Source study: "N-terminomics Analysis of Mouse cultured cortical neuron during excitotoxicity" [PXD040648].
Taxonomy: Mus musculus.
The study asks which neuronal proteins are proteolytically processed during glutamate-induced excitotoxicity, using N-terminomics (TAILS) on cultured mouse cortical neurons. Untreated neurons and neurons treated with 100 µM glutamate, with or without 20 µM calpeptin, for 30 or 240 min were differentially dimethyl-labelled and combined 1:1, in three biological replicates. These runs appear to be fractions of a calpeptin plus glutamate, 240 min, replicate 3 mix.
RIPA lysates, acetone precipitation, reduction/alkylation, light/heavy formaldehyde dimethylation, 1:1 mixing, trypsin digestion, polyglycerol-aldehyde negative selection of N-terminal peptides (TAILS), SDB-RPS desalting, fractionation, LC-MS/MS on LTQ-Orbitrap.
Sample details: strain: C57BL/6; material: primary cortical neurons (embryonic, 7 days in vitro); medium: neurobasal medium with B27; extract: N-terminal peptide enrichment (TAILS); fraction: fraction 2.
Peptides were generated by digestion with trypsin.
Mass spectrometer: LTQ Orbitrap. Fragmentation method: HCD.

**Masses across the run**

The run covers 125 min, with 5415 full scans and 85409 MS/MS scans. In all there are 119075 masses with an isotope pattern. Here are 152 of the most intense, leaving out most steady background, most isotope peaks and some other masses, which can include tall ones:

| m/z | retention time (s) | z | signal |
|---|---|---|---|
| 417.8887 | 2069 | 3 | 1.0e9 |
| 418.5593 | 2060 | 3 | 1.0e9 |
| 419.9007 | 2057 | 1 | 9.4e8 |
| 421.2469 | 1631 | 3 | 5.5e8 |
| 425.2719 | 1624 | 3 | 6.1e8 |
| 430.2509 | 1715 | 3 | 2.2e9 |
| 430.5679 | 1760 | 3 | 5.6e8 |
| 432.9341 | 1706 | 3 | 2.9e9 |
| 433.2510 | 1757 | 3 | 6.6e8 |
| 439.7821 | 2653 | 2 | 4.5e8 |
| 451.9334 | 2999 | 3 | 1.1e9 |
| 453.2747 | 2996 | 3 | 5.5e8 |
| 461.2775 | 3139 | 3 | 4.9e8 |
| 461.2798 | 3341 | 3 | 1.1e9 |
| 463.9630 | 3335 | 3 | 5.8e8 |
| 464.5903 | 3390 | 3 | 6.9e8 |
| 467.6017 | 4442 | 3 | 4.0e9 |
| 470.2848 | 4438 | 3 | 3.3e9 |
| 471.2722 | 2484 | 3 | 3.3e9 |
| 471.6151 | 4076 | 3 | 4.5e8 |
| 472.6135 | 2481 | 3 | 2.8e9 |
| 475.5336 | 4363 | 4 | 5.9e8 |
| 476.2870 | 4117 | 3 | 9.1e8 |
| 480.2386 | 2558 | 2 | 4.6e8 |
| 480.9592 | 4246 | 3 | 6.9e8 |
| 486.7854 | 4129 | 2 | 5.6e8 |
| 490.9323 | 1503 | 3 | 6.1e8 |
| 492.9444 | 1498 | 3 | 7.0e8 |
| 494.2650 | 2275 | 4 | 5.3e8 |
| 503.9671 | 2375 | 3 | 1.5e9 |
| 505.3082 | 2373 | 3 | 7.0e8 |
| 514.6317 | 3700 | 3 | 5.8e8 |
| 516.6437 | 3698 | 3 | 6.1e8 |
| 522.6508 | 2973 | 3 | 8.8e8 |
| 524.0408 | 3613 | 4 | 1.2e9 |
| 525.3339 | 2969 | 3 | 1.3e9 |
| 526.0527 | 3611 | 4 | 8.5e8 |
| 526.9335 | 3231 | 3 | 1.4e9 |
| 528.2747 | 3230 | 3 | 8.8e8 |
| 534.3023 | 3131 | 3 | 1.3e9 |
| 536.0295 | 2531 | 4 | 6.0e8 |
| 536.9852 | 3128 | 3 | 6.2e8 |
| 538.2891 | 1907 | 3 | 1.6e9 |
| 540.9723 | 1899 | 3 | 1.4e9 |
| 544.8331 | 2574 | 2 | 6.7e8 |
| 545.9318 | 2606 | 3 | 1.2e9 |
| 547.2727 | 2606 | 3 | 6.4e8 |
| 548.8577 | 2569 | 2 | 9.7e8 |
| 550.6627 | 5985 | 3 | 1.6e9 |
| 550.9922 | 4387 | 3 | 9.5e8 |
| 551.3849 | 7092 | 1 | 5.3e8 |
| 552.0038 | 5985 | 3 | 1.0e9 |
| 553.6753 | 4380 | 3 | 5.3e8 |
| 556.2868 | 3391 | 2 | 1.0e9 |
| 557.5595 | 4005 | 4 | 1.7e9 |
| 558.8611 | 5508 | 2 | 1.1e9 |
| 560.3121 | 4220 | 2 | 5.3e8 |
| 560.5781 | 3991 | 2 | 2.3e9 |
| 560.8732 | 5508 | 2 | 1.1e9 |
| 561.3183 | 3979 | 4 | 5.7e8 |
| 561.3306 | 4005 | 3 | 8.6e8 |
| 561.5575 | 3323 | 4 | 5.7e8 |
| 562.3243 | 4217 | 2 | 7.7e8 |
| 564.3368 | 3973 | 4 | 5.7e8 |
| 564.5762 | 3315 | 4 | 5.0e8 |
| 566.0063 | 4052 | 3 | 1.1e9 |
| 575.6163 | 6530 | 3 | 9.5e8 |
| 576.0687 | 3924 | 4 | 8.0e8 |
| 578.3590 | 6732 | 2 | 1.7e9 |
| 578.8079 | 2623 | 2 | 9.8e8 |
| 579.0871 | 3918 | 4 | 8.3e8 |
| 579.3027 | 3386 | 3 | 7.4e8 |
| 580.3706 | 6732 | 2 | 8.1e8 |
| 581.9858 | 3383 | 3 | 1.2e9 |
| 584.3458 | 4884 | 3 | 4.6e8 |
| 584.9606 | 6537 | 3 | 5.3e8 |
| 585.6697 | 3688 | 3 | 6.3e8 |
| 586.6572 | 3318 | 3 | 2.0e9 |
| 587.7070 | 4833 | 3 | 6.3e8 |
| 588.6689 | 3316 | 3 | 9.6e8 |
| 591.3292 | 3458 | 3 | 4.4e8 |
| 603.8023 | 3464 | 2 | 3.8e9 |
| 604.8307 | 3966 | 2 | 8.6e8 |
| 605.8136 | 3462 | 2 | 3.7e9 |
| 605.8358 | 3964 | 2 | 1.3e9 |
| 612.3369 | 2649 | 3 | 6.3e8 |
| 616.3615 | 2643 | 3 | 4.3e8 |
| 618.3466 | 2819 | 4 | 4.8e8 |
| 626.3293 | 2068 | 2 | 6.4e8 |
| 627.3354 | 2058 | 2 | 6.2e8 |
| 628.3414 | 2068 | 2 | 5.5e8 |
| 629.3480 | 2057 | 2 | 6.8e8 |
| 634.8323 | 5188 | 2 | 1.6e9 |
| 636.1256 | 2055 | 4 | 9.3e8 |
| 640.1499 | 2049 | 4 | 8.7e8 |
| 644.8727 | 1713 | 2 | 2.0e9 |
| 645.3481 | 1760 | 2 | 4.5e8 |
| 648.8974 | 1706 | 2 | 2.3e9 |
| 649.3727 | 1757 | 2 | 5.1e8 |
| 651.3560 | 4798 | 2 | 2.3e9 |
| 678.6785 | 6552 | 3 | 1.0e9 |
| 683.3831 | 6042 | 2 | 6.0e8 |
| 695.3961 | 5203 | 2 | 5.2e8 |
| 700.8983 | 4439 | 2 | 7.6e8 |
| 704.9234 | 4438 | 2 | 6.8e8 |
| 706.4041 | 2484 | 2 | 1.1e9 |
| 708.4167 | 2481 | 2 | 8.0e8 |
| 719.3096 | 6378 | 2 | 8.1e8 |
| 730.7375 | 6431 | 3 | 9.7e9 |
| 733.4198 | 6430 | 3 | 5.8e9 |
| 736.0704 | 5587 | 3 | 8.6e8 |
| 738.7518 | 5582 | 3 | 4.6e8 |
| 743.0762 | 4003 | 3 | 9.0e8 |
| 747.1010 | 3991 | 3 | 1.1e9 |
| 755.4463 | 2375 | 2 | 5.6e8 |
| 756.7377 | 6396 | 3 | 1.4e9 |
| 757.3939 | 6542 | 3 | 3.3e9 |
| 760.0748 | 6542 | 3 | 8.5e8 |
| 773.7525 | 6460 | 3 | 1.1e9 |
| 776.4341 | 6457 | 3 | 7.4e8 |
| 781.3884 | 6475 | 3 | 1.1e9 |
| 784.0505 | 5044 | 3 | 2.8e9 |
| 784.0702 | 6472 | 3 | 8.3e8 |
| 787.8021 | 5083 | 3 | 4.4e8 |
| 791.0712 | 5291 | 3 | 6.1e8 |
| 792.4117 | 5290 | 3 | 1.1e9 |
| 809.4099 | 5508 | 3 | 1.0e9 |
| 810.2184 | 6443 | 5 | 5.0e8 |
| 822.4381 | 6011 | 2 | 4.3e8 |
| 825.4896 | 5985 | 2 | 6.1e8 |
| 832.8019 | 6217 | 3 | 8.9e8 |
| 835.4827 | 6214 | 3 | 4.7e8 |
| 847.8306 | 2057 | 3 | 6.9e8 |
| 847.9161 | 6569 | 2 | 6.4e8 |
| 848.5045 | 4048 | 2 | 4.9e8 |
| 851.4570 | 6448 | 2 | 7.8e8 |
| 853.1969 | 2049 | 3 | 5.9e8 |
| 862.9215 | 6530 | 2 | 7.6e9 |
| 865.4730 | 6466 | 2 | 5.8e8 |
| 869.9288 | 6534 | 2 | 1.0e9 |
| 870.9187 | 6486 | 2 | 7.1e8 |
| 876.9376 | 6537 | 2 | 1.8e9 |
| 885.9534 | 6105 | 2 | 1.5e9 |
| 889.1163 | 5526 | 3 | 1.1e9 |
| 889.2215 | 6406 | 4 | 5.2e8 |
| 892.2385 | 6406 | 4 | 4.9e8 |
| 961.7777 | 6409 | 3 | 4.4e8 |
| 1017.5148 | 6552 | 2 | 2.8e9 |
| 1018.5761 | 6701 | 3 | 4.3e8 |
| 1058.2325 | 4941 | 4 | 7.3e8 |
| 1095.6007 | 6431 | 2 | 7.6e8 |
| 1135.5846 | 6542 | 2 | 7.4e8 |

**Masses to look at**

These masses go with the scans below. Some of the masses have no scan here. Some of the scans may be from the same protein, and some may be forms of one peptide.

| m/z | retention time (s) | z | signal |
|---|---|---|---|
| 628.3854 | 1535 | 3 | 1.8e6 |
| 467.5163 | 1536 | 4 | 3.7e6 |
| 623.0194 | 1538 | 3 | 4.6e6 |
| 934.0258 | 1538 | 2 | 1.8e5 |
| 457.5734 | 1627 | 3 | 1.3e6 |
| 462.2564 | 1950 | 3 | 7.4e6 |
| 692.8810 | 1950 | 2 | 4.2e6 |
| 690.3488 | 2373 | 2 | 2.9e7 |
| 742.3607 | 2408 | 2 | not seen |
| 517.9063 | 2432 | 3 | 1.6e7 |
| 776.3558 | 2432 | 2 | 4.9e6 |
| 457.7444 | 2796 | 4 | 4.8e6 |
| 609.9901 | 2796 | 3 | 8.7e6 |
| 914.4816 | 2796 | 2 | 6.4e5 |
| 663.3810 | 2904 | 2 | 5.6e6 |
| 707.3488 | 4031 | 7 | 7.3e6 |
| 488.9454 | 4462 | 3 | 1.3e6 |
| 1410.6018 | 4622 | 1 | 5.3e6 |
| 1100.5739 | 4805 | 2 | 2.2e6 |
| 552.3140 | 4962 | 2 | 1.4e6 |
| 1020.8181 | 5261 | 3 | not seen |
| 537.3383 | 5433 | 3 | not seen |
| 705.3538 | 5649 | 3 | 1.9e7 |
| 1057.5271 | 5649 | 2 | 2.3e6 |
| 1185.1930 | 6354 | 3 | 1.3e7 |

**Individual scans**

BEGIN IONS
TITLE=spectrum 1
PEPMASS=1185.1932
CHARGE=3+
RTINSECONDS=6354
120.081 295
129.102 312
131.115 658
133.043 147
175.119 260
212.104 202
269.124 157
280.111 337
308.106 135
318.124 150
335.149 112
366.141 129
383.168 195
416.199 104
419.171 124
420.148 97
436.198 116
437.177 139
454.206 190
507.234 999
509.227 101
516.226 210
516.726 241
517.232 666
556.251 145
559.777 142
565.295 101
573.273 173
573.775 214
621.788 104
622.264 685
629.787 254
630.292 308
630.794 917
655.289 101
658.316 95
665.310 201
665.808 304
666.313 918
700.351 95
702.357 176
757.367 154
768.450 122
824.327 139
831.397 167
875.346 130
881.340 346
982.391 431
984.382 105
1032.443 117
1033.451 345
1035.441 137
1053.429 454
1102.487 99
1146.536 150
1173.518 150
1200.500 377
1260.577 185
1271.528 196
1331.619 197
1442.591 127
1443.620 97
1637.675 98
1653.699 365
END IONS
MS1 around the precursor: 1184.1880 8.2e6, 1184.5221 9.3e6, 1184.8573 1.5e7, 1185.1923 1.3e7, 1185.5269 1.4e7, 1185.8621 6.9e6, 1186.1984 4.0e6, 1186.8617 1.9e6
Best hit: (me2+4)-QTFTGHESDINAIC(cam)FFPNGNAFATGSDDATC(cam)R
ID confidence: 40%
Competing matches: something unlisted (confidence 60%)
Protein: Guanine nucleotide-binding protein G(I)/G(S)/G(T) subunit beta-1 (Gnb1, P62874), if the peptide is right
Fragment matches:
Imm-F	120.08
Imm-C(cam)	133.04
y(1)	175.12
internal PNG	269.12
y(2)-NH3	318.12
y(2)	335.15
internal PNGN	383.17
y(3)-NH3	419.17
y(3)	436.20
internal PNGNA	454.21
y(4)	507.23
b(9)-H2O++	509.23
y(5)	622.26
b(12)-H2O++	658.32
y(7)	824.33
y(8)	881.34
y(9)	982.39
y(10)	1053.43
y(11)	1200.50
y(12)	1271.53
y(14)	1442.59
y(16)	1653.70

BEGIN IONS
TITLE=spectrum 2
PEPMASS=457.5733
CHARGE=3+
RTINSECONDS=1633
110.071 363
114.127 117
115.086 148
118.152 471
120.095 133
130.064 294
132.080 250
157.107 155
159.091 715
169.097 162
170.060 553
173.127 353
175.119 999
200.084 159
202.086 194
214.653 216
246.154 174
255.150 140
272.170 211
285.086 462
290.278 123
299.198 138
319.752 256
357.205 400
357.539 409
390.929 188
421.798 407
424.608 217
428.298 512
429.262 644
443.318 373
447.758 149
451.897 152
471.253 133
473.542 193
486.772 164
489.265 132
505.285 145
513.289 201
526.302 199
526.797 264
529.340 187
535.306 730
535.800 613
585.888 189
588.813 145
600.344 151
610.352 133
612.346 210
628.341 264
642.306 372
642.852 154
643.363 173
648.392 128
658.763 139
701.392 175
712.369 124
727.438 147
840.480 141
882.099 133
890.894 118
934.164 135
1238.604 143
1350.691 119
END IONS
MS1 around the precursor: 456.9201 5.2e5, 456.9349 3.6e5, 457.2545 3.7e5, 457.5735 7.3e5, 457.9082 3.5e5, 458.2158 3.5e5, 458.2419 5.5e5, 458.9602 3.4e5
Best hit: WDPDK(me2)TGDK(me2)PR
ID confidence: 90%
Competing matches: none in contention
Protein: Succinate dehydrogenase [ubiquinone] iron-sulfur subunit, mitochondrial (Sdhb, Q9CQA3)
Fragment matches:
y(1)-H2O	157.11
Imm-W	159.09
y(1)	175.12
y(3)++	214.65
y(2)-NH3	255.15
y(2)	272.17
y(9)+++	357.21
y(9)+++ 13C	357.54
y(3)	428.30
y(7)++	429.26
prec-NH3+++	451.90
y(8)++	486.77
y(4)-NH3	526.30
y(9)-NH3++	526.80
y(9)++	535.31
y(5)	600.34
internal PDK(me2)TGD	642.31
y(6)	701.39
y(7)-NH3	840.48

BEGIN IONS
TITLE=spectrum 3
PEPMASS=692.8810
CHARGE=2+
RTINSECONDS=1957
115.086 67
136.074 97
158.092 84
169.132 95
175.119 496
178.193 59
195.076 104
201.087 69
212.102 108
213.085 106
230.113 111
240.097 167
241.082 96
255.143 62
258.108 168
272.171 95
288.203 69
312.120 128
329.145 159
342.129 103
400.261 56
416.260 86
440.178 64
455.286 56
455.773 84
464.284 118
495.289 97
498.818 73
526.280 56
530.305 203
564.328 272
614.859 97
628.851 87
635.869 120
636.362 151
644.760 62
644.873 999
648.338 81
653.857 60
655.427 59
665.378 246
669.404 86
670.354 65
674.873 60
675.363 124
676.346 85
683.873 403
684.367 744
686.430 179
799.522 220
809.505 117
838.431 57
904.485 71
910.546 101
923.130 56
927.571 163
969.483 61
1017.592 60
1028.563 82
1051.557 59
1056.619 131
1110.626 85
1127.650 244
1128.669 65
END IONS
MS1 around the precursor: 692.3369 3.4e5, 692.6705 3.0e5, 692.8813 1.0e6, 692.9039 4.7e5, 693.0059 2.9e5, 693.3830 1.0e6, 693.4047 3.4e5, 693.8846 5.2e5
Best hit: QEAEQLK(me2)NQIR
ID confidence: 90%
Competing matches: none in contention
Protein: Guanine nucleotide-binding protein G(I)/G(S)/G(T) subunit beta-1 (Gnb1, P62874)
Fragment matches:
y(1)-NH3	158.09
y(1)	175.12
internal EA	201.09
a(2)	230.11
b(2)-H2O	240.10
b(2)-NH3	241.08
b(2)	258.11
y(2)	288.20
b(3)-NH3	312.12
b(3)	329.15
y(6)++	400.26
y(3)	416.26
b(4)-H2O	440.18
y(7)-NH3++	455.77
y(7)++	464.28
y(4)	530.31
y(9)++	564.33
y(10)++	628.85
y(5)-NH3	669.40
prec-H2O++	683.87
prec-NH3++	684.37
y(5)	686.43
y(6)	799.52
b(7)-NH3	838.43
y(7)-NH3	910.55
y(7)	927.57
y(8)	1056.62
y(9)-NH3	1110.63
y(9)	1127.65

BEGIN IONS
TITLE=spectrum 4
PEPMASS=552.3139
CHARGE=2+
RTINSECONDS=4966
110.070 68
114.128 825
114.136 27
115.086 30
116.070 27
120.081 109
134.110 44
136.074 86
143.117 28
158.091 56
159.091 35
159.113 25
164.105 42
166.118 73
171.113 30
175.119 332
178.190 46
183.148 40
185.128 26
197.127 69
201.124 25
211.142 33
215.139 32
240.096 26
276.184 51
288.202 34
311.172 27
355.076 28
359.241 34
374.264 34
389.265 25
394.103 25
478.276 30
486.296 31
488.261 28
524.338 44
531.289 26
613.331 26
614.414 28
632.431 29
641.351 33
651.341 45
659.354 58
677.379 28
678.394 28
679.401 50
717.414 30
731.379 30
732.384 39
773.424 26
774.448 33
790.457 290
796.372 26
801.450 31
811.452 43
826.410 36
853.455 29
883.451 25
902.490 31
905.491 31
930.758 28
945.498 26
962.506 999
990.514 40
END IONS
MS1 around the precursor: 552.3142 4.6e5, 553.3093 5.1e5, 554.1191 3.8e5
Best hit: (me2)-IGDLQAFVGR
ID confidence: 90%
Competing matches: none in contention
Protein: Isoform 2 of Amino acid transporter heavy chain SLC3A2 (Slc3a2, P10852-2) (or a close relative)
Fragment matches:
a(1)	114.13
Imm-F	120.08
y(1)-NH3	158.09
y(1)	175.12
y(4)	478.28
y(6)	677.38
b(7)	773.42
y(7)	790.46
y(8)	905.49
y(9)	962.51

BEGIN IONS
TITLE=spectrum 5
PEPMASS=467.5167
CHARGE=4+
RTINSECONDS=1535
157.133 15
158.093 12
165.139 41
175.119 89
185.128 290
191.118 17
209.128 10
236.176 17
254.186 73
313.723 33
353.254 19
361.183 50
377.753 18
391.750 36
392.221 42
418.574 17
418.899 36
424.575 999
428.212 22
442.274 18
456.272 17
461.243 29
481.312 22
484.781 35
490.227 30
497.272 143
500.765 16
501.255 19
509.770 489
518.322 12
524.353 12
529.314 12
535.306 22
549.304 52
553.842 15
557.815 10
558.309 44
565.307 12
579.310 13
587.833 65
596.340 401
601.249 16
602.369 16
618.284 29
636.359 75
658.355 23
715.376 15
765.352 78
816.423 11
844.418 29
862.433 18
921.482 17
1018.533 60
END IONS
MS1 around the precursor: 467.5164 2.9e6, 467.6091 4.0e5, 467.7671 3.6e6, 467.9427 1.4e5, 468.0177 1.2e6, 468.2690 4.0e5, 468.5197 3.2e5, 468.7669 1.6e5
Best hit: (me2)-APK(me2)QDPK(me2)PK(me2)FQEGER
ID confidence: 90%
Competing matches: none in contention
Protein: Mortality factor 4-like protein 1 (Morf4l1, P60762)
Fragment matches:
y(1)-NH3	158.09
y(1)	175.12
internal PK(me2)	254.19
b(3)	353.25
y(3)	361.18
y(9)+++	392.22
y(10)+++	424.58
y(7)++	461.24
b(4)	481.31
y(4)	490.23
internal PK(me2)QD	497.27
y(8)-H2O++	500.77
y(8)-NH3++	501.26
y(8)++	509.77
internal PK(me2)FQ	529.31
b(5)-NH3	579.31
y(9)++	587.83
b(5)	596.34
y(5)	618.28
y(10)++	636.36
internal PK(me2)FQE	658.36
internal PK(me2)FQEG	715.38
y(6)	765.35
y(7)	921.48
y(8)	1018.53

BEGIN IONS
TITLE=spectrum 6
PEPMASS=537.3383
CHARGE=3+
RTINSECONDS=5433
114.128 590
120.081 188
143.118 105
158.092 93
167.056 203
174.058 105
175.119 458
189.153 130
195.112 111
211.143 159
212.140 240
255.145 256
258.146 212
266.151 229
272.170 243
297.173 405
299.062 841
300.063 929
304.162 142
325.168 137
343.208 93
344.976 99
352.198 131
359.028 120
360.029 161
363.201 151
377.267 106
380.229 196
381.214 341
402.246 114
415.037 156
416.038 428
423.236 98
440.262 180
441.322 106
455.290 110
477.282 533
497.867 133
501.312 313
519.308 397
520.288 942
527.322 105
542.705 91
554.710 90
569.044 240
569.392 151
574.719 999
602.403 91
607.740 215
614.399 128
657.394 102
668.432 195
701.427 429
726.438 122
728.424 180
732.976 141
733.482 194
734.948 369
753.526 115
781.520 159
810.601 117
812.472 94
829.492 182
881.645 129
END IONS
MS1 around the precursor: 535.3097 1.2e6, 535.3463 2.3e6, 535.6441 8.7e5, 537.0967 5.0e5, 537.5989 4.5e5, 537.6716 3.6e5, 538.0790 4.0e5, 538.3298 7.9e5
Best hit: (me2)-LAK(me2)IEGLQSLVNLR
ID confidence: 90%
Competing matches: none in contention
Protein: Protein phosphatase 1 regulatory subunit 7 (Ppp1r7, Q3UM45)
Fragment matches:
a(1)	114.13
y(1)-NH3	158.09
y(1)	175.12
y(3)	402.25
b(8)++	455.29
y(4)	501.31
y(5)	614.40
b(6)	668.43
y(6)	701.43
y(13)-NH3++	726.44
y(13)++	734.95
a(7)	753.53
b(7)	781.52
y(7)-NH3	812.47
y(7)	829.49

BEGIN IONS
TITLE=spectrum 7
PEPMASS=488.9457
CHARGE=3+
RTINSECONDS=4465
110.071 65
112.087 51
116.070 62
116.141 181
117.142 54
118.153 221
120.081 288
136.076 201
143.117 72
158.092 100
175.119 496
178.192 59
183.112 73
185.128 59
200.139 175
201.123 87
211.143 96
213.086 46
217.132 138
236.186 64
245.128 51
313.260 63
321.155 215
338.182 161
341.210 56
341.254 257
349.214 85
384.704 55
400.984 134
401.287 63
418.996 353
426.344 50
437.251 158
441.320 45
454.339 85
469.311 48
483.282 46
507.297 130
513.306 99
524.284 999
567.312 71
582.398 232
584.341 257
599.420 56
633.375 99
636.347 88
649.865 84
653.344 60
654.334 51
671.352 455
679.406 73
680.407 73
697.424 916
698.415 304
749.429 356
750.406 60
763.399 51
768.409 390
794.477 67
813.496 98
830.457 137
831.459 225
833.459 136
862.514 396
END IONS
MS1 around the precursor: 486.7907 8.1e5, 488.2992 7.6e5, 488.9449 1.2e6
Best hit: LAK(me2)LQDPFSVYR
ID confidence: 90%
Competing matches: none in contention
Protein: Succinate dehydrogenase [ubiquinone] iron-sulfur subunit, mitochondrial (Sdhb, Q9CQA3)
Fragment matches:
Imm-R-NH3	112.09
Imm-F	120.08
Imm-Y	136.08
y(1)-NH3	158.09
y(1)	175.12
b(2)	185.13
internal DP	213.09
internal PF-CO	217.13
internal PF	245.13
a(3)	313.26
y(2)-NH3	321.16
y(2)	338.18
b(3)	341.25
b(6)++	349.21
y(6)++	384.70
a(4)	426.34
y(3)	437.25
b(4)	454.34
internal AK(me2)LQ	469.31
internal K(me2)LQD	513.31
y(4)	524.28
b(5)	582.40
y(5)-H2O	653.34
y(5)	671.35
b(6)	697.42
y(6)	768.41
b(7)	794.48

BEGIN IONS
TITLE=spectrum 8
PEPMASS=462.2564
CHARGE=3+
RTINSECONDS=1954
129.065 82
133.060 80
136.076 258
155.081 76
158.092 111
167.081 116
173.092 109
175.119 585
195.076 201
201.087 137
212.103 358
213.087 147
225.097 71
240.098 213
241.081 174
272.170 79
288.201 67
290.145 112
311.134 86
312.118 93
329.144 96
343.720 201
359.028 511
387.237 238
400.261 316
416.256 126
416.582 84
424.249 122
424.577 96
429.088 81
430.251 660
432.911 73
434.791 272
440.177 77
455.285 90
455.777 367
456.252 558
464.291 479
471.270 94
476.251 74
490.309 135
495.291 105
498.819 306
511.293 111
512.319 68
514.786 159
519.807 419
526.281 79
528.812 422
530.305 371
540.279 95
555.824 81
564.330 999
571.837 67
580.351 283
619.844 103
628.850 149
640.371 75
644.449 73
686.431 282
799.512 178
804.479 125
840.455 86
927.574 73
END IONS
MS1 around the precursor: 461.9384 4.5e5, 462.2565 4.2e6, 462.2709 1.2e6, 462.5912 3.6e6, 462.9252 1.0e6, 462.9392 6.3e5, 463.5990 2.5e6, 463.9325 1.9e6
The same neutral mass as scan 3, in a different charge state and at about the same time. Shared peaks include scan 3's y(4), y(5), y(6), y(6)++, y(7), y(7)++, y(9)++ and y(10)++.
Best hit: QEAEQLK(me2)NQIR
ID confidence: 90%
Competing matches: none in contention
Protein: Guanine nucleotide-binding protein G(I)/G(S)/G(T) subunit beta-1 (Gnb1, P62874)
Fragment matches:
y(1)-NH3	158.09
internal EA-CO	173.09
y(1)	175.12
internal EA	201.09
b(2)-H2O	240.10
b(2)-NH3	241.08
y(2)	288.20
b(3)-H2O	311.13
b(3)-NH3	312.12
b(3)	329.14
y(5)++	343.72
y(6)++	400.26
b(4)-H2O	440.18
y(7)-NH3++	455.78
prec-H2O+++	456.25
y(7)++	464.29
b(8)-H2O++	476.25
internal QLK(me2)N	512.32
y(8)-H2O++	519.81
y(8)++	528.81
y(4)	530.31
b(9)-H2O++	540.28
y(9)++	564.33
y(10)-H2O++	619.84
y(10)++	628.85
y(5)	686.43
y(6)	799.51
y(7)	927.57

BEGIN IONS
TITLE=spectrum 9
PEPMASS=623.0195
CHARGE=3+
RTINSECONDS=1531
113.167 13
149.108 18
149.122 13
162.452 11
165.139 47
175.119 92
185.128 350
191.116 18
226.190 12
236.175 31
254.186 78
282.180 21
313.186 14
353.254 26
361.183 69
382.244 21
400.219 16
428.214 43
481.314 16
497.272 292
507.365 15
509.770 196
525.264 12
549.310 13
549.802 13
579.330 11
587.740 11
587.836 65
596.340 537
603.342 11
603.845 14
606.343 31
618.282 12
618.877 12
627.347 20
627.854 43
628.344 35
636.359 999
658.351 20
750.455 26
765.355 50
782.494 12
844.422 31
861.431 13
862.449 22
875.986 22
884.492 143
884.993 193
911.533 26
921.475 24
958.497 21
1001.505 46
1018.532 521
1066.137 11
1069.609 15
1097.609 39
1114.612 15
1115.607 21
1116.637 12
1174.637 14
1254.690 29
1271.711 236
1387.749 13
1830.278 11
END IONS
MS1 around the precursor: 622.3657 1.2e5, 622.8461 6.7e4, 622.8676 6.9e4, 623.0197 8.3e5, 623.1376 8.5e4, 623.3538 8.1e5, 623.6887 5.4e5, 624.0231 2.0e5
Same neutral mass as scan 5, in a different charge state and at about the same time. Shared peaks include that scan's y(3), y(5), y(6), y(7), y(8), y(8)++, y(9)++ and y(10)++.
Best hit: (me2)-APK(me2)QDPK(me2)PK(me2)FQEGER
ID confidence: 90%
Competing matches: none in contention
Protein: Mortality factor 4-like protein 1 (Morf4l1, P60762)
Fragment matches:
y(1)	175.12
internal PK(me2)-CO	226.19
internal PK(me2)	254.19
b(3)	353.25
y(3)	361.18
internal PK(me2)Q	382.24
internal K(me2)QD	400.22
b(4)	481.31
internal PK(me2)QD	497.27
internal PK(me2)PK(me2)	507.37
y(8)++	509.77
y(9)++	587.84
b(5)	596.34
y(5)	618.28
y(10)-H2O++	627.35
y(10)++	636.36
internal PK(me2)FQE	658.35
internal PK(me2)QDPK(me2)	750.46
y(6)	765.36
internal PK(me2)PK(me2)FQ	782.49
y(14)-NH3++	875.99
y(14)++	884.49
y(14)++ 13C	884.99
y(7)	921.48
y(8)-NH3	1001.51
y(8)	1018.53
y(10)-NH3	1254.69
y(10)	1271.71

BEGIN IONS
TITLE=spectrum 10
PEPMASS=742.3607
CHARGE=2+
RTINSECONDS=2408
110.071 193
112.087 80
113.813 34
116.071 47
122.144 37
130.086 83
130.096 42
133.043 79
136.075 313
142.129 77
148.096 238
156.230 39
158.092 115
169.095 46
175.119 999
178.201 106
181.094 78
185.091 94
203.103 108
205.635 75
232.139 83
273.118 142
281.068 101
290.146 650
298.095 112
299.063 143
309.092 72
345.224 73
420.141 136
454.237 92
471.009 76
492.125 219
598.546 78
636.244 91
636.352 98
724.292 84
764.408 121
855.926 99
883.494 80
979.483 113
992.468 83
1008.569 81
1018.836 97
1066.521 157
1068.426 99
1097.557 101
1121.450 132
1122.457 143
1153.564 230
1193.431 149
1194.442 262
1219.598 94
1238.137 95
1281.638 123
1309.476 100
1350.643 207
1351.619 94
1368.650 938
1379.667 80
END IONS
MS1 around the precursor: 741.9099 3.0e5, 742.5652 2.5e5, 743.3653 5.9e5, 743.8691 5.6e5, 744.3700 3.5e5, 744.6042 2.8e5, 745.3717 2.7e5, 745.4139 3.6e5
Best hit: (me2)-SSQSSSQQFSGIGR
ID confidence: 90%
Competing matches: none in contention
Protein: Probable ATP-dependent RNA helicase DDX17 (Ddx17, Q501J6)
Fragment matches:
Imm-R-NH3	112.09
b(1)	116.07
y(1)-NH3	158.09
y(1)	175.12
b(2)-H2O	185.09
b(2)	203.10
y(2)	232.14
y(3)	345.22
y(6)	636.35
y(7)	764.41
y(9)	979.48
y(10)	1066.52
b(11)-NH3	1122.46
y(11)	1153.56
y(12)	1281.64
y(13)-H2O	1350.64
y(13)-NH3	1351.62
y(13)	1368.65

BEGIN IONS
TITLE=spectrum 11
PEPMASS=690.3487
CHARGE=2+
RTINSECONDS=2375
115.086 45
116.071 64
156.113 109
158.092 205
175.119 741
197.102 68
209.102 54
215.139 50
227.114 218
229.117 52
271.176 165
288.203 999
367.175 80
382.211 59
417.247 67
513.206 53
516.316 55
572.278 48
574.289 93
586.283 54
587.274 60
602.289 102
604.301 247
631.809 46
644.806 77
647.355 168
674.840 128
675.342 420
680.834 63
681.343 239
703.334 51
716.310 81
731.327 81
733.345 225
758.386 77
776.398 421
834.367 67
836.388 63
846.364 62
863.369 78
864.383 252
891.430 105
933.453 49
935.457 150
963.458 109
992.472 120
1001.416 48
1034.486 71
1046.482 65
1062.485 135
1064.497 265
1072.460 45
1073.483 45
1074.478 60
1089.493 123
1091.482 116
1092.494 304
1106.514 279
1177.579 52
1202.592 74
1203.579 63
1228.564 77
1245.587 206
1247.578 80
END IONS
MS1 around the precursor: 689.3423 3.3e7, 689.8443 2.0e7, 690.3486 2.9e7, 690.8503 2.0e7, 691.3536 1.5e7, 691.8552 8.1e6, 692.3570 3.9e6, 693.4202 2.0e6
Best hit: (me2)-SDIYPELMDLR
ID confidence: 85%
Competing matches: something unlisted (confidence 15%)
Protein: Glycerophosphocholine phosphodiesterase GPCPD1 (Gpcpd1, Q8C0L9)
Fragment matches:
b(1)	116.07
y(1)-NH3	158.09
y(1)	175.12
internal DI	229.12
y(2)-NH3	271.18
y(2)	288.20
b(5)-H2O	586.28
b(5)	604.30
y(5)	647.36
prec-H2O++	681.34
b(6)	733.35
y(6)-H2O	758.39
y(6)	776.40
a(9)	1064.50
b(9)-H2O	1074.48
b(9)	1092.49

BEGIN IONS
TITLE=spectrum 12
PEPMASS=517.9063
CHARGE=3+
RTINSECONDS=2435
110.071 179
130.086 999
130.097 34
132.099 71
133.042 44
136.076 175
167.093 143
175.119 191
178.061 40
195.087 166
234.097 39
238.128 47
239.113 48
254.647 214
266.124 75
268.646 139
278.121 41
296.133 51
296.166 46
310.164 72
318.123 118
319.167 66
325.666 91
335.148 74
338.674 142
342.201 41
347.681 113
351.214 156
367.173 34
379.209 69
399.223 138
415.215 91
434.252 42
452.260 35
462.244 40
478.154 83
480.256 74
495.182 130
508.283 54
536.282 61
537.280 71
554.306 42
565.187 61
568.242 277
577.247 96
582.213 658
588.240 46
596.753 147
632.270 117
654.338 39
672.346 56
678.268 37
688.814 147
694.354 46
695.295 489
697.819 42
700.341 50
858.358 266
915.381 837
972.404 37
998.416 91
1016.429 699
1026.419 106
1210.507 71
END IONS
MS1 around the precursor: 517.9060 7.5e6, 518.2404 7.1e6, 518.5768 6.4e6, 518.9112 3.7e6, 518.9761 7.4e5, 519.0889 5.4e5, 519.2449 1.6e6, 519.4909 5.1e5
Best hit: (me2)-ELAGHTGYLSC(cam)C(cam)R
ID confidence: 90%
Competing matches: none in contention
Protein: Guanine nucleotide-binding protein G(I)/G(S)/G(T) subunit beta-1 (Gnb1, P62874)
Fragment matches:
Imm-H	110.07
a(1)	130.09
Imm-C(cam)	133.04
Imm-Y	136.08
internal GH-CO	167.09
y(1)	175.12
internal GH	195.09
internal HT	239.11
internal AGH	266.12
b(5)++	268.65
internal GHT	296.13
b(6)-H2O++	310.16
y(2)-NH3	318.12
b(6)++	319.17
y(2)	335.15
b(7)-H2O++	338.67
b(3)	342.20
b(7)++	347.68
internal AGHT	367.17
internal LAGH	379.21
b(4)	399.22
y(3)-NH3	478.15
y(3)	495.18
b(5)	536.28
y(4)-NH3	565.19
y(9)-H2O++	568.24
y(9)++	577.25
y(4)	582.21
y(10)-H2O++	596.75
y(11)-H2O++	632.27
y(5)-NH3	678.27
y(12)-H2O++	688.81
b(7)	694.35
y(5)	695.30
y(12)++	697.82
y(6)	858.36
y(7)	915.38
y(8)-H2O	998.42
y(8)	1016.43
y(10)	1210.51

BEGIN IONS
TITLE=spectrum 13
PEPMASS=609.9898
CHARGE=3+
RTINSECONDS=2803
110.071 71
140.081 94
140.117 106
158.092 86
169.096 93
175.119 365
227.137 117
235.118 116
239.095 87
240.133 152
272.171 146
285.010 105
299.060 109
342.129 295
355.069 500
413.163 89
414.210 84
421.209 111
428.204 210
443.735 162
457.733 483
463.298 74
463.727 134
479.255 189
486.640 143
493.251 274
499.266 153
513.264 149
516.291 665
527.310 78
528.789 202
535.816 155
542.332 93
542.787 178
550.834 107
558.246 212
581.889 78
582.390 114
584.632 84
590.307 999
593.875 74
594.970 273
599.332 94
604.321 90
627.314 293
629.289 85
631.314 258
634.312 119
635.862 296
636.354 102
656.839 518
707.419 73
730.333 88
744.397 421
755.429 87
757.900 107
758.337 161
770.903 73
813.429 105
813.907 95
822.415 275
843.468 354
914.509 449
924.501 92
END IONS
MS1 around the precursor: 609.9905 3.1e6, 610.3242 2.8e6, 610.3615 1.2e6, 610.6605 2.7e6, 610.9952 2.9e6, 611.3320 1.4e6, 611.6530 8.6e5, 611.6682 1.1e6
Best hit: R(me2)EEDAEK(me2)AVIDLNNR
ID confidence: 85%
Competing matches: something unlisted (confidence 15%)
Protein: Splicing factor U2AF 35 kDa subunit (U2af1, Q9D883)
Fragment matches:
y(1)-NH3	158.09
y(1)	175.12
b(7)++	457.73
b(8)++	493.25
y(4)-NH3	499.27
y(4)	516.29
y(9)-NH3++	527.31
y(9)++	535.82
b(9)++	542.79
b(4)	558.25
b(10)++	599.33
prec-NH3+++	604.32
b(5)	629.29
y(5)	631.31
y(11)++	635.86
b(11)++	656.84
a(6)	730.33
y(6)	744.40
y(13)++	757.90
b(6)	758.34
y(14)-NH3++	813.91
y(14)++	822.42
y(7)	843.47
y(8)	914.51

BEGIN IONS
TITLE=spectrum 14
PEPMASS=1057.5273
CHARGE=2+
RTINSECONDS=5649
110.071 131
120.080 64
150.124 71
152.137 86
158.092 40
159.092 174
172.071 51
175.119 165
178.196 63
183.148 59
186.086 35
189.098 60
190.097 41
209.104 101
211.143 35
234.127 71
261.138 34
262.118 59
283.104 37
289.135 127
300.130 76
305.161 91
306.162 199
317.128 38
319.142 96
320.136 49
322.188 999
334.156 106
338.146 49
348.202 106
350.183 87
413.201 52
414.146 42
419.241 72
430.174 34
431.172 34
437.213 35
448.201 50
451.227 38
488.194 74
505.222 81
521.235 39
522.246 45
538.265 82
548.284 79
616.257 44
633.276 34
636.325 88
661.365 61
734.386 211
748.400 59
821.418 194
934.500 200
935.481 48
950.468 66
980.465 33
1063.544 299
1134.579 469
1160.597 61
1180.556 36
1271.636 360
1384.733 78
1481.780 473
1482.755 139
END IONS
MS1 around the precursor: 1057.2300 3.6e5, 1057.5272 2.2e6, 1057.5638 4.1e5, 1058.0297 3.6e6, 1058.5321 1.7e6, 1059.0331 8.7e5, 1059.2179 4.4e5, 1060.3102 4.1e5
Best hit: WFNGQPIHAELSPVTDFR
ID confidence: 99%
Competing matches: none in contention
Protein: Splicing factor U2AF 35 kDa subunit (U2af1, Q9D883)
Fragment matches:
Imm-H	110.07
Imm-F	120.08
y(1)-NH3	158.09
Imm-W	159.09
internal NG	172.07
y(1)	175.12
internal PI-CO	183.15
internal GQ	186.09
internal HA	209.10
internal PI	211.14
internal FN	262.12
internal NGQ	300.13
y(2)-NH3	305.16
a(2)	306.16
internal FNG	319.14
internal HAE-H2O	320.14
y(2)	322.19
b(2)	334.16
internal HAE	338.15
internal PIH	348.20
internal PVTD	413.20
internal PIHA	419.24
b(3)-NH3	431.17
y(3)	437.21
b(3)	448.20
internal IHAE	451.23
b(4)-NH3	488.19
b(4)	505.22
y(4)-NH3	521.24
y(4)	538.27
internal PIHAE	548.28
b(5)-NH3	616.26
b(5)	633.28
y(11)++	636.33
internal PIHAEL	661.37
y(6)	734.39
y(7)	821.42
y(8)	934.50
b(8)	980.47
y(9)	1063.54
y(10)	1134.58
b(10)	1180.56
y(11)	1271.64
y(12)	1384.73
y(13)	1481.78

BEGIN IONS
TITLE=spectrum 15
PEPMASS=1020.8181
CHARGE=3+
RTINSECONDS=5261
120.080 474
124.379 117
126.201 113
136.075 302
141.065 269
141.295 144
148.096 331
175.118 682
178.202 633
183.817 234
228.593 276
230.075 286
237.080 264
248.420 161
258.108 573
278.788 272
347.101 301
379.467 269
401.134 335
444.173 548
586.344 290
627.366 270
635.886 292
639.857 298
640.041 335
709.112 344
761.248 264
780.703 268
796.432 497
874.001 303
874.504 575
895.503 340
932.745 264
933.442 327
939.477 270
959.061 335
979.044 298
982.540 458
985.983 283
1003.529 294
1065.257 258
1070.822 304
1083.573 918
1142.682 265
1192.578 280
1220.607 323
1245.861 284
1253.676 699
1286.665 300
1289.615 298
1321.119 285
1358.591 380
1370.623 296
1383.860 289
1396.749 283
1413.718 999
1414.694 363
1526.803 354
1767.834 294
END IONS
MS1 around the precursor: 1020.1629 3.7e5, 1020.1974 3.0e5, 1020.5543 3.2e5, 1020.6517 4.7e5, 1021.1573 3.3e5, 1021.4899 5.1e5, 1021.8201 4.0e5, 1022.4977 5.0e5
Best hit: ADQELM(ox)TYSHDNIIC(cam)GITSVSFSK(me2)SGR
ID confidence: 35%
Competing matches: something unlisted (confidence 65%)
Protein: Guanine nucleotide-binding protein G(I)/G(S)/G(T) subunit beta-1 (Gnb1, P62874), if the peptide is right
Fragment matches:
Imm-F	120.08
Imm-Y	136.08
y(1)	175.12
b(4)	444.17
y(7)	796.43
y(8)	895.50
y(9)	982.54
y(18)++	1003.53
y(10)	1083.57
y(12)	1253.68
y(13)	1413.72
y(14)	1526.80

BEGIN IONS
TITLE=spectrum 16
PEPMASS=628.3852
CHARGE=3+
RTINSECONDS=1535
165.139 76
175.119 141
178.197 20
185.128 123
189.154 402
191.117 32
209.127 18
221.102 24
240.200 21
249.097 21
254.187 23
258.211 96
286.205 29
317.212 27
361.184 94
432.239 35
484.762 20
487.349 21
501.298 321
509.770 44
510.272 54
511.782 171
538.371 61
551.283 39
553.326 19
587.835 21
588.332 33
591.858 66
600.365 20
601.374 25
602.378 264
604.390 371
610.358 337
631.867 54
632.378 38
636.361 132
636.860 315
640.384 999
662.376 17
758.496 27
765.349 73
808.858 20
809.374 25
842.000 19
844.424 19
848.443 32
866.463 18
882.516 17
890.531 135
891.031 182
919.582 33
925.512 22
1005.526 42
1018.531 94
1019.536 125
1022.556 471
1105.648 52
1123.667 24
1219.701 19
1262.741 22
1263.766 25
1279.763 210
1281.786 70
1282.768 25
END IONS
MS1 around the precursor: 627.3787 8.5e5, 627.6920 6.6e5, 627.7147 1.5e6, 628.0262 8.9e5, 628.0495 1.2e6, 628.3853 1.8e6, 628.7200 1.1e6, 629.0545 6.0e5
Relative to scan 5, this peptide measures about 16.10 Da heavier. The peaks in common include that scan's y(1), y(3) and y(6).
Best hit: (me2+4)-APK(me2+4)QDPK(me2+4)PK(me2+4)FQEGER
ID confidence: 90%
Competing matches: none in contention
Protein: Mortality factor 4-like protein 1 (Morf4l1, P60762)
Fragment matches:
y(1)	175.12
internal PK(me2+4)	258.21
y(3)	361.18
internal PK(me2+4)QD	501.30
y(8)++	511.78
y(9)++	591.86
b(5)	604.39
y(10)-NH3++	631.87
y(10)++	640.38
internal PK(me2+4)QDPK(me2+4)	758.50
y(6)	765.35
y(13)++	842.00
y(14)++	890.53
y(14)++ 13C	891.03
y(7)	925.51
y(8)-NH3	1005.53
y(8)	1022.56
y(10)-NH3	1262.74
y(10)	1279.76

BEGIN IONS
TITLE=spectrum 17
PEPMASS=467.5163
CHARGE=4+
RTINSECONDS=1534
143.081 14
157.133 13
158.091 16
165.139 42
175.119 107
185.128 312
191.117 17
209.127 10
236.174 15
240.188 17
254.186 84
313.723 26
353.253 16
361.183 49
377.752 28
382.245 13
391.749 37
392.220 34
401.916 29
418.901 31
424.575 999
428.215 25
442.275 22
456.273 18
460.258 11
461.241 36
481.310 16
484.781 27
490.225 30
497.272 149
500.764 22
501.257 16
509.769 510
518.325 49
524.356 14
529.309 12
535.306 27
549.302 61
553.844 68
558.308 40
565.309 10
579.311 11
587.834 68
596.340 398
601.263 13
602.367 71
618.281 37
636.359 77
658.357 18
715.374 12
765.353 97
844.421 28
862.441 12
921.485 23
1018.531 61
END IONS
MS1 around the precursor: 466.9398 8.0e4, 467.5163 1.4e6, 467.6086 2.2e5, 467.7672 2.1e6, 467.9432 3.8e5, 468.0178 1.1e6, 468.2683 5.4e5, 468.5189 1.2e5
Same neutral mass as scan 9, at another charge and at about the same time. Shared peaks include scan 9's y(3), y(5), y(6), y(7), y(8), y(8)++, y(9)++ and y(10)++.
Best hit: (me2)-APK(me2)QDPK(me2)PK(me2)FQEGER
ID confidence: 90%
Competing matches: none in contention
Protein: Mortality factor 4-like protein 1 (Morf4l1, P60762)
Fragment matches:
y(1)-NH3	158.09
y(1)	175.12
internal PK(me2)	254.19
b(3)	353.25
y(3)	361.18
internal PK(me2)Q	382.25
y(9)+++	392.22
y(10)+++	424.58
y(7)++	461.24
b(4)	481.31
y(4)	490.23
internal PK(me2)QD	497.27
y(8)-H2O++	500.76
y(8)-NH3++	501.26
y(8)++	509.77
internal PK(me2)FQ	529.31
b(5)-NH3	579.31
y(9)++	587.83
b(5)	596.34
y(5)-NH3	601.26
y(5)	618.28
y(10)++	636.36
internal PK(me2)FQE	658.36
internal PK(me2)FQEG	715.37
y(6)	765.35
y(7)	921.49
y(8)	1018.53

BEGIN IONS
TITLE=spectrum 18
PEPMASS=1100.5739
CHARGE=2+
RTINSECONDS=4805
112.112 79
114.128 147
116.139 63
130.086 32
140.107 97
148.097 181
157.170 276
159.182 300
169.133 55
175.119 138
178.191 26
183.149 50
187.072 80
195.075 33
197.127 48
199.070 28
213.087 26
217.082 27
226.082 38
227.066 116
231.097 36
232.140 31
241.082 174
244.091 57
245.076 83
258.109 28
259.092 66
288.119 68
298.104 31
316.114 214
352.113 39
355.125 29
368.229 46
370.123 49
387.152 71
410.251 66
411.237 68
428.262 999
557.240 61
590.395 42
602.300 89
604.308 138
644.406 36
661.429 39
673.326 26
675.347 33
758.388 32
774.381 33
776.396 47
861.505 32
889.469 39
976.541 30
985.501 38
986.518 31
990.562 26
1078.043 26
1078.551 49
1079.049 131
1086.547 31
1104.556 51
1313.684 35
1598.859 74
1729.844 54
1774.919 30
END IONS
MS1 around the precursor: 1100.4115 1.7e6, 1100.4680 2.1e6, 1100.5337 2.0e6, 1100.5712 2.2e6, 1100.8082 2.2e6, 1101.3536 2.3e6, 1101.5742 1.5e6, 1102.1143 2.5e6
Best hit: (me2)-K(me2)AC(cam)ADATLSQITNNIDPVGR
ID confidence: 40%
Competing matches: something unlisted (confidence 60%)
Protein: Guanine nucleotide-binding protein G(I)/G(S)/G(T) subunit beta-1 (Gnb1, P62874), if the peptide is right
Fragment matches:
a(1)	157.17
y(1)	175.12
y(2)	232.14
internal ADA	258.11
internal DAT	288.12
y(4)-H2O	410.25
y(4)-NH3	411.24
y(4)	428.26
b(5)	602.30
b(6)	673.33
b(7)	774.38
y(9)	985.50
y(12)	1313.68
y(15)	1598.86

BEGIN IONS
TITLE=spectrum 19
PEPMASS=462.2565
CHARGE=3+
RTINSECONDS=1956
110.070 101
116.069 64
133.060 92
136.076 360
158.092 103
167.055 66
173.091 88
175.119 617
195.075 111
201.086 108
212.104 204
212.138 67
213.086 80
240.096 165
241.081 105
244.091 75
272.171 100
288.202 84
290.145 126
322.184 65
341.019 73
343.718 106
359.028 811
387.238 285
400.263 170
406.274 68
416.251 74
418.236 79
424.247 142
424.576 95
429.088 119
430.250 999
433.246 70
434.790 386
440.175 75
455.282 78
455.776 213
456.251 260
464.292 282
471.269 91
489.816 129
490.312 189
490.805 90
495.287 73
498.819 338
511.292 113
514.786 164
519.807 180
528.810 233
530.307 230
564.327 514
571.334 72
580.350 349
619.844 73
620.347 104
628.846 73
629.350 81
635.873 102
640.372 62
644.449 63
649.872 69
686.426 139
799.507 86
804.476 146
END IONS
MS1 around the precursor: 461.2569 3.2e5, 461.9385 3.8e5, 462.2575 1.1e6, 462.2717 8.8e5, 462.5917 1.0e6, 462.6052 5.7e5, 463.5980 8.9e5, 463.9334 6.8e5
The same neutral mass as scan 3, at another charge and at about the same time. Shared peaks include scan 3's y(2), y(4), y(5), y(6), y(6)++, y(7)++, y(9)++ and y(10)++.
Best hit: QEAEQLK(me2)NQIR
ID confidence: 90%
Competing matches: none in contention
Protein: Guanine nucleotide-binding protein G(I)/G(S)/G(T) subunit beta-1 (Gnb1, P62874)
Fragment matches:
y(1)-NH3	158.09
y(1)	175.12
b(2)-H2O	240.10
b(2)-NH3	241.08
y(2)	288.20
y(5)++	343.72
y(6)++	400.26
b(4)-H2O	440.18
y(7)-NH3++	455.78
prec-H2O+++	456.25
y(7)++	464.29
y(8)-H2O++	519.81
y(8)++	528.81
y(4)	530.31
y(9)++	564.33
y(10)-H2O++	619.84
y(10)-NH3++	620.35
y(10)++	628.85
y(10)++ 13C	629.35
y(5)	686.43
y(6)	799.51

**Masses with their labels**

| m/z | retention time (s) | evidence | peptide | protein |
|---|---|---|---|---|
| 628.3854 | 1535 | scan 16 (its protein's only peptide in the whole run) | (me2+4)-APK(me2+4)QDPK(me2+4)PK(me2+4)FQEGER | Morf4l1 (rests on one peptide) |
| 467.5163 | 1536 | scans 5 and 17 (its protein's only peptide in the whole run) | (me2)-APK(me2)QDPK(me2)PK(me2)FQEGER | Morf4l1 (rests on one peptide) |
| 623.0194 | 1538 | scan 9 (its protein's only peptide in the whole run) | (me2)-APK(me2)QDPK(me2)PK(me2)FQEGER | Morf4l1 (rests on one peptide) |
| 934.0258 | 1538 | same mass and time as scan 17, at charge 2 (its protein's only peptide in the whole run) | (me2)-APK(me2)QDPK(me2)PK(me2)FQEGER | Morf4l1 (rests on one peptide) |
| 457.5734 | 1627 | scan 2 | WDPDK(me2)TGDK(me2)PR | Sdhb |
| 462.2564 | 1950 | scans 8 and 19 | QEAEQLK(me2)NQIR | Gnb1 |
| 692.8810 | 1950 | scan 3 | QEAEQLK(me2)NQIR | Gnb1 |
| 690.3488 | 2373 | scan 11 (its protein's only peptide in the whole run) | (me2)-SDIYPELMDLR | Gpcpd1 (rests on one peptide) |
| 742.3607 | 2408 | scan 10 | (me2)-SSQSSSQQFSGIGR | Ddx17 |
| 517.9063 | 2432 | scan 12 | (me2)-ELAGHTGYLSC(cam)C(cam)R | Gnb1 |
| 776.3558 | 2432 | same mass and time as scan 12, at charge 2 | (me2)-ELAGHTGYLSC(cam)C(cam)R | Gnb1 |
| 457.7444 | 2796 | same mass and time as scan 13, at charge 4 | R(me2)EEDAEK(me2)AVIDLNNR | U2af1 |
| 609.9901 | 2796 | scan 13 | R(me2)EEDAEK(me2)AVIDLNNR | U2af1 |
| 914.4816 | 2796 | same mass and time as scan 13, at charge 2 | R(me2)EEDAEK(me2)AVIDLNNR | U2af1 |
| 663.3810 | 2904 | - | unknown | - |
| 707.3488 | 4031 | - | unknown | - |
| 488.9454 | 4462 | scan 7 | LAK(me2)LQDPFSVYR | Sdhb |
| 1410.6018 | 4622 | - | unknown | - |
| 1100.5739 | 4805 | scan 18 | (me2)-K(me2)AC(cam)ADATLSQITNNIDPVGR (only a guess) | Gnb1, if the peptide is right |
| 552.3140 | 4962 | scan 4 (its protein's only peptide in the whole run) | (me2)-IGDLQAFVGR | Slc3a2 (or a close relative) (rests on one peptide) |
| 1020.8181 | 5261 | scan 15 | ADQELM(ox)TYSHDNIIC(cam)GITSVSFSK(me2)SGR (only a guess) | Gnb1, if the peptide is right |
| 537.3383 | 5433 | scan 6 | (me2)-LAK(me2)IEGLQSLVNLR | Ppp1r7 |
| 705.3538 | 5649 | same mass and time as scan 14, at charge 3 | WFNGQPIHAELSPVTDFR | U2af1 |
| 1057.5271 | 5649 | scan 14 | WFNGQPIHAELSPVTDFR | U2af1 |
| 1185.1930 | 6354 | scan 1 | (me2+4)-QTFTGHESDINAIC(cam)FFPNGNAFATGSDDATC(cam)R (only a guess) | Gnb1, if the peptide is right |

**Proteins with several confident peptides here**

- Scans 2 and 7: 2 peptides of Succinate dehydrogenase [ubiquinone] iron-sulfur subunit, mitochondrial (Sdhb, Q9CQA3). These scans cover residues 49-59 and 233-244 of its 282 residues.
- Scans 3, 8, 12 and 19: 2 peptides of Guanine nucleotide-binding protein G(I)/G(S)/G(T) subunit beta-1 (Gnb1, P62874). These scans cover residues 9-19 and 138-150 of its 340 residues. Scans 1, 15 and 18 may belong here too.
- Scans 13 and 14: 2 peptides of Splicing factor U2AF 35 kDa subunit (U2af1, Q9D883). These scans cover residues 119-151 of its 239 residues.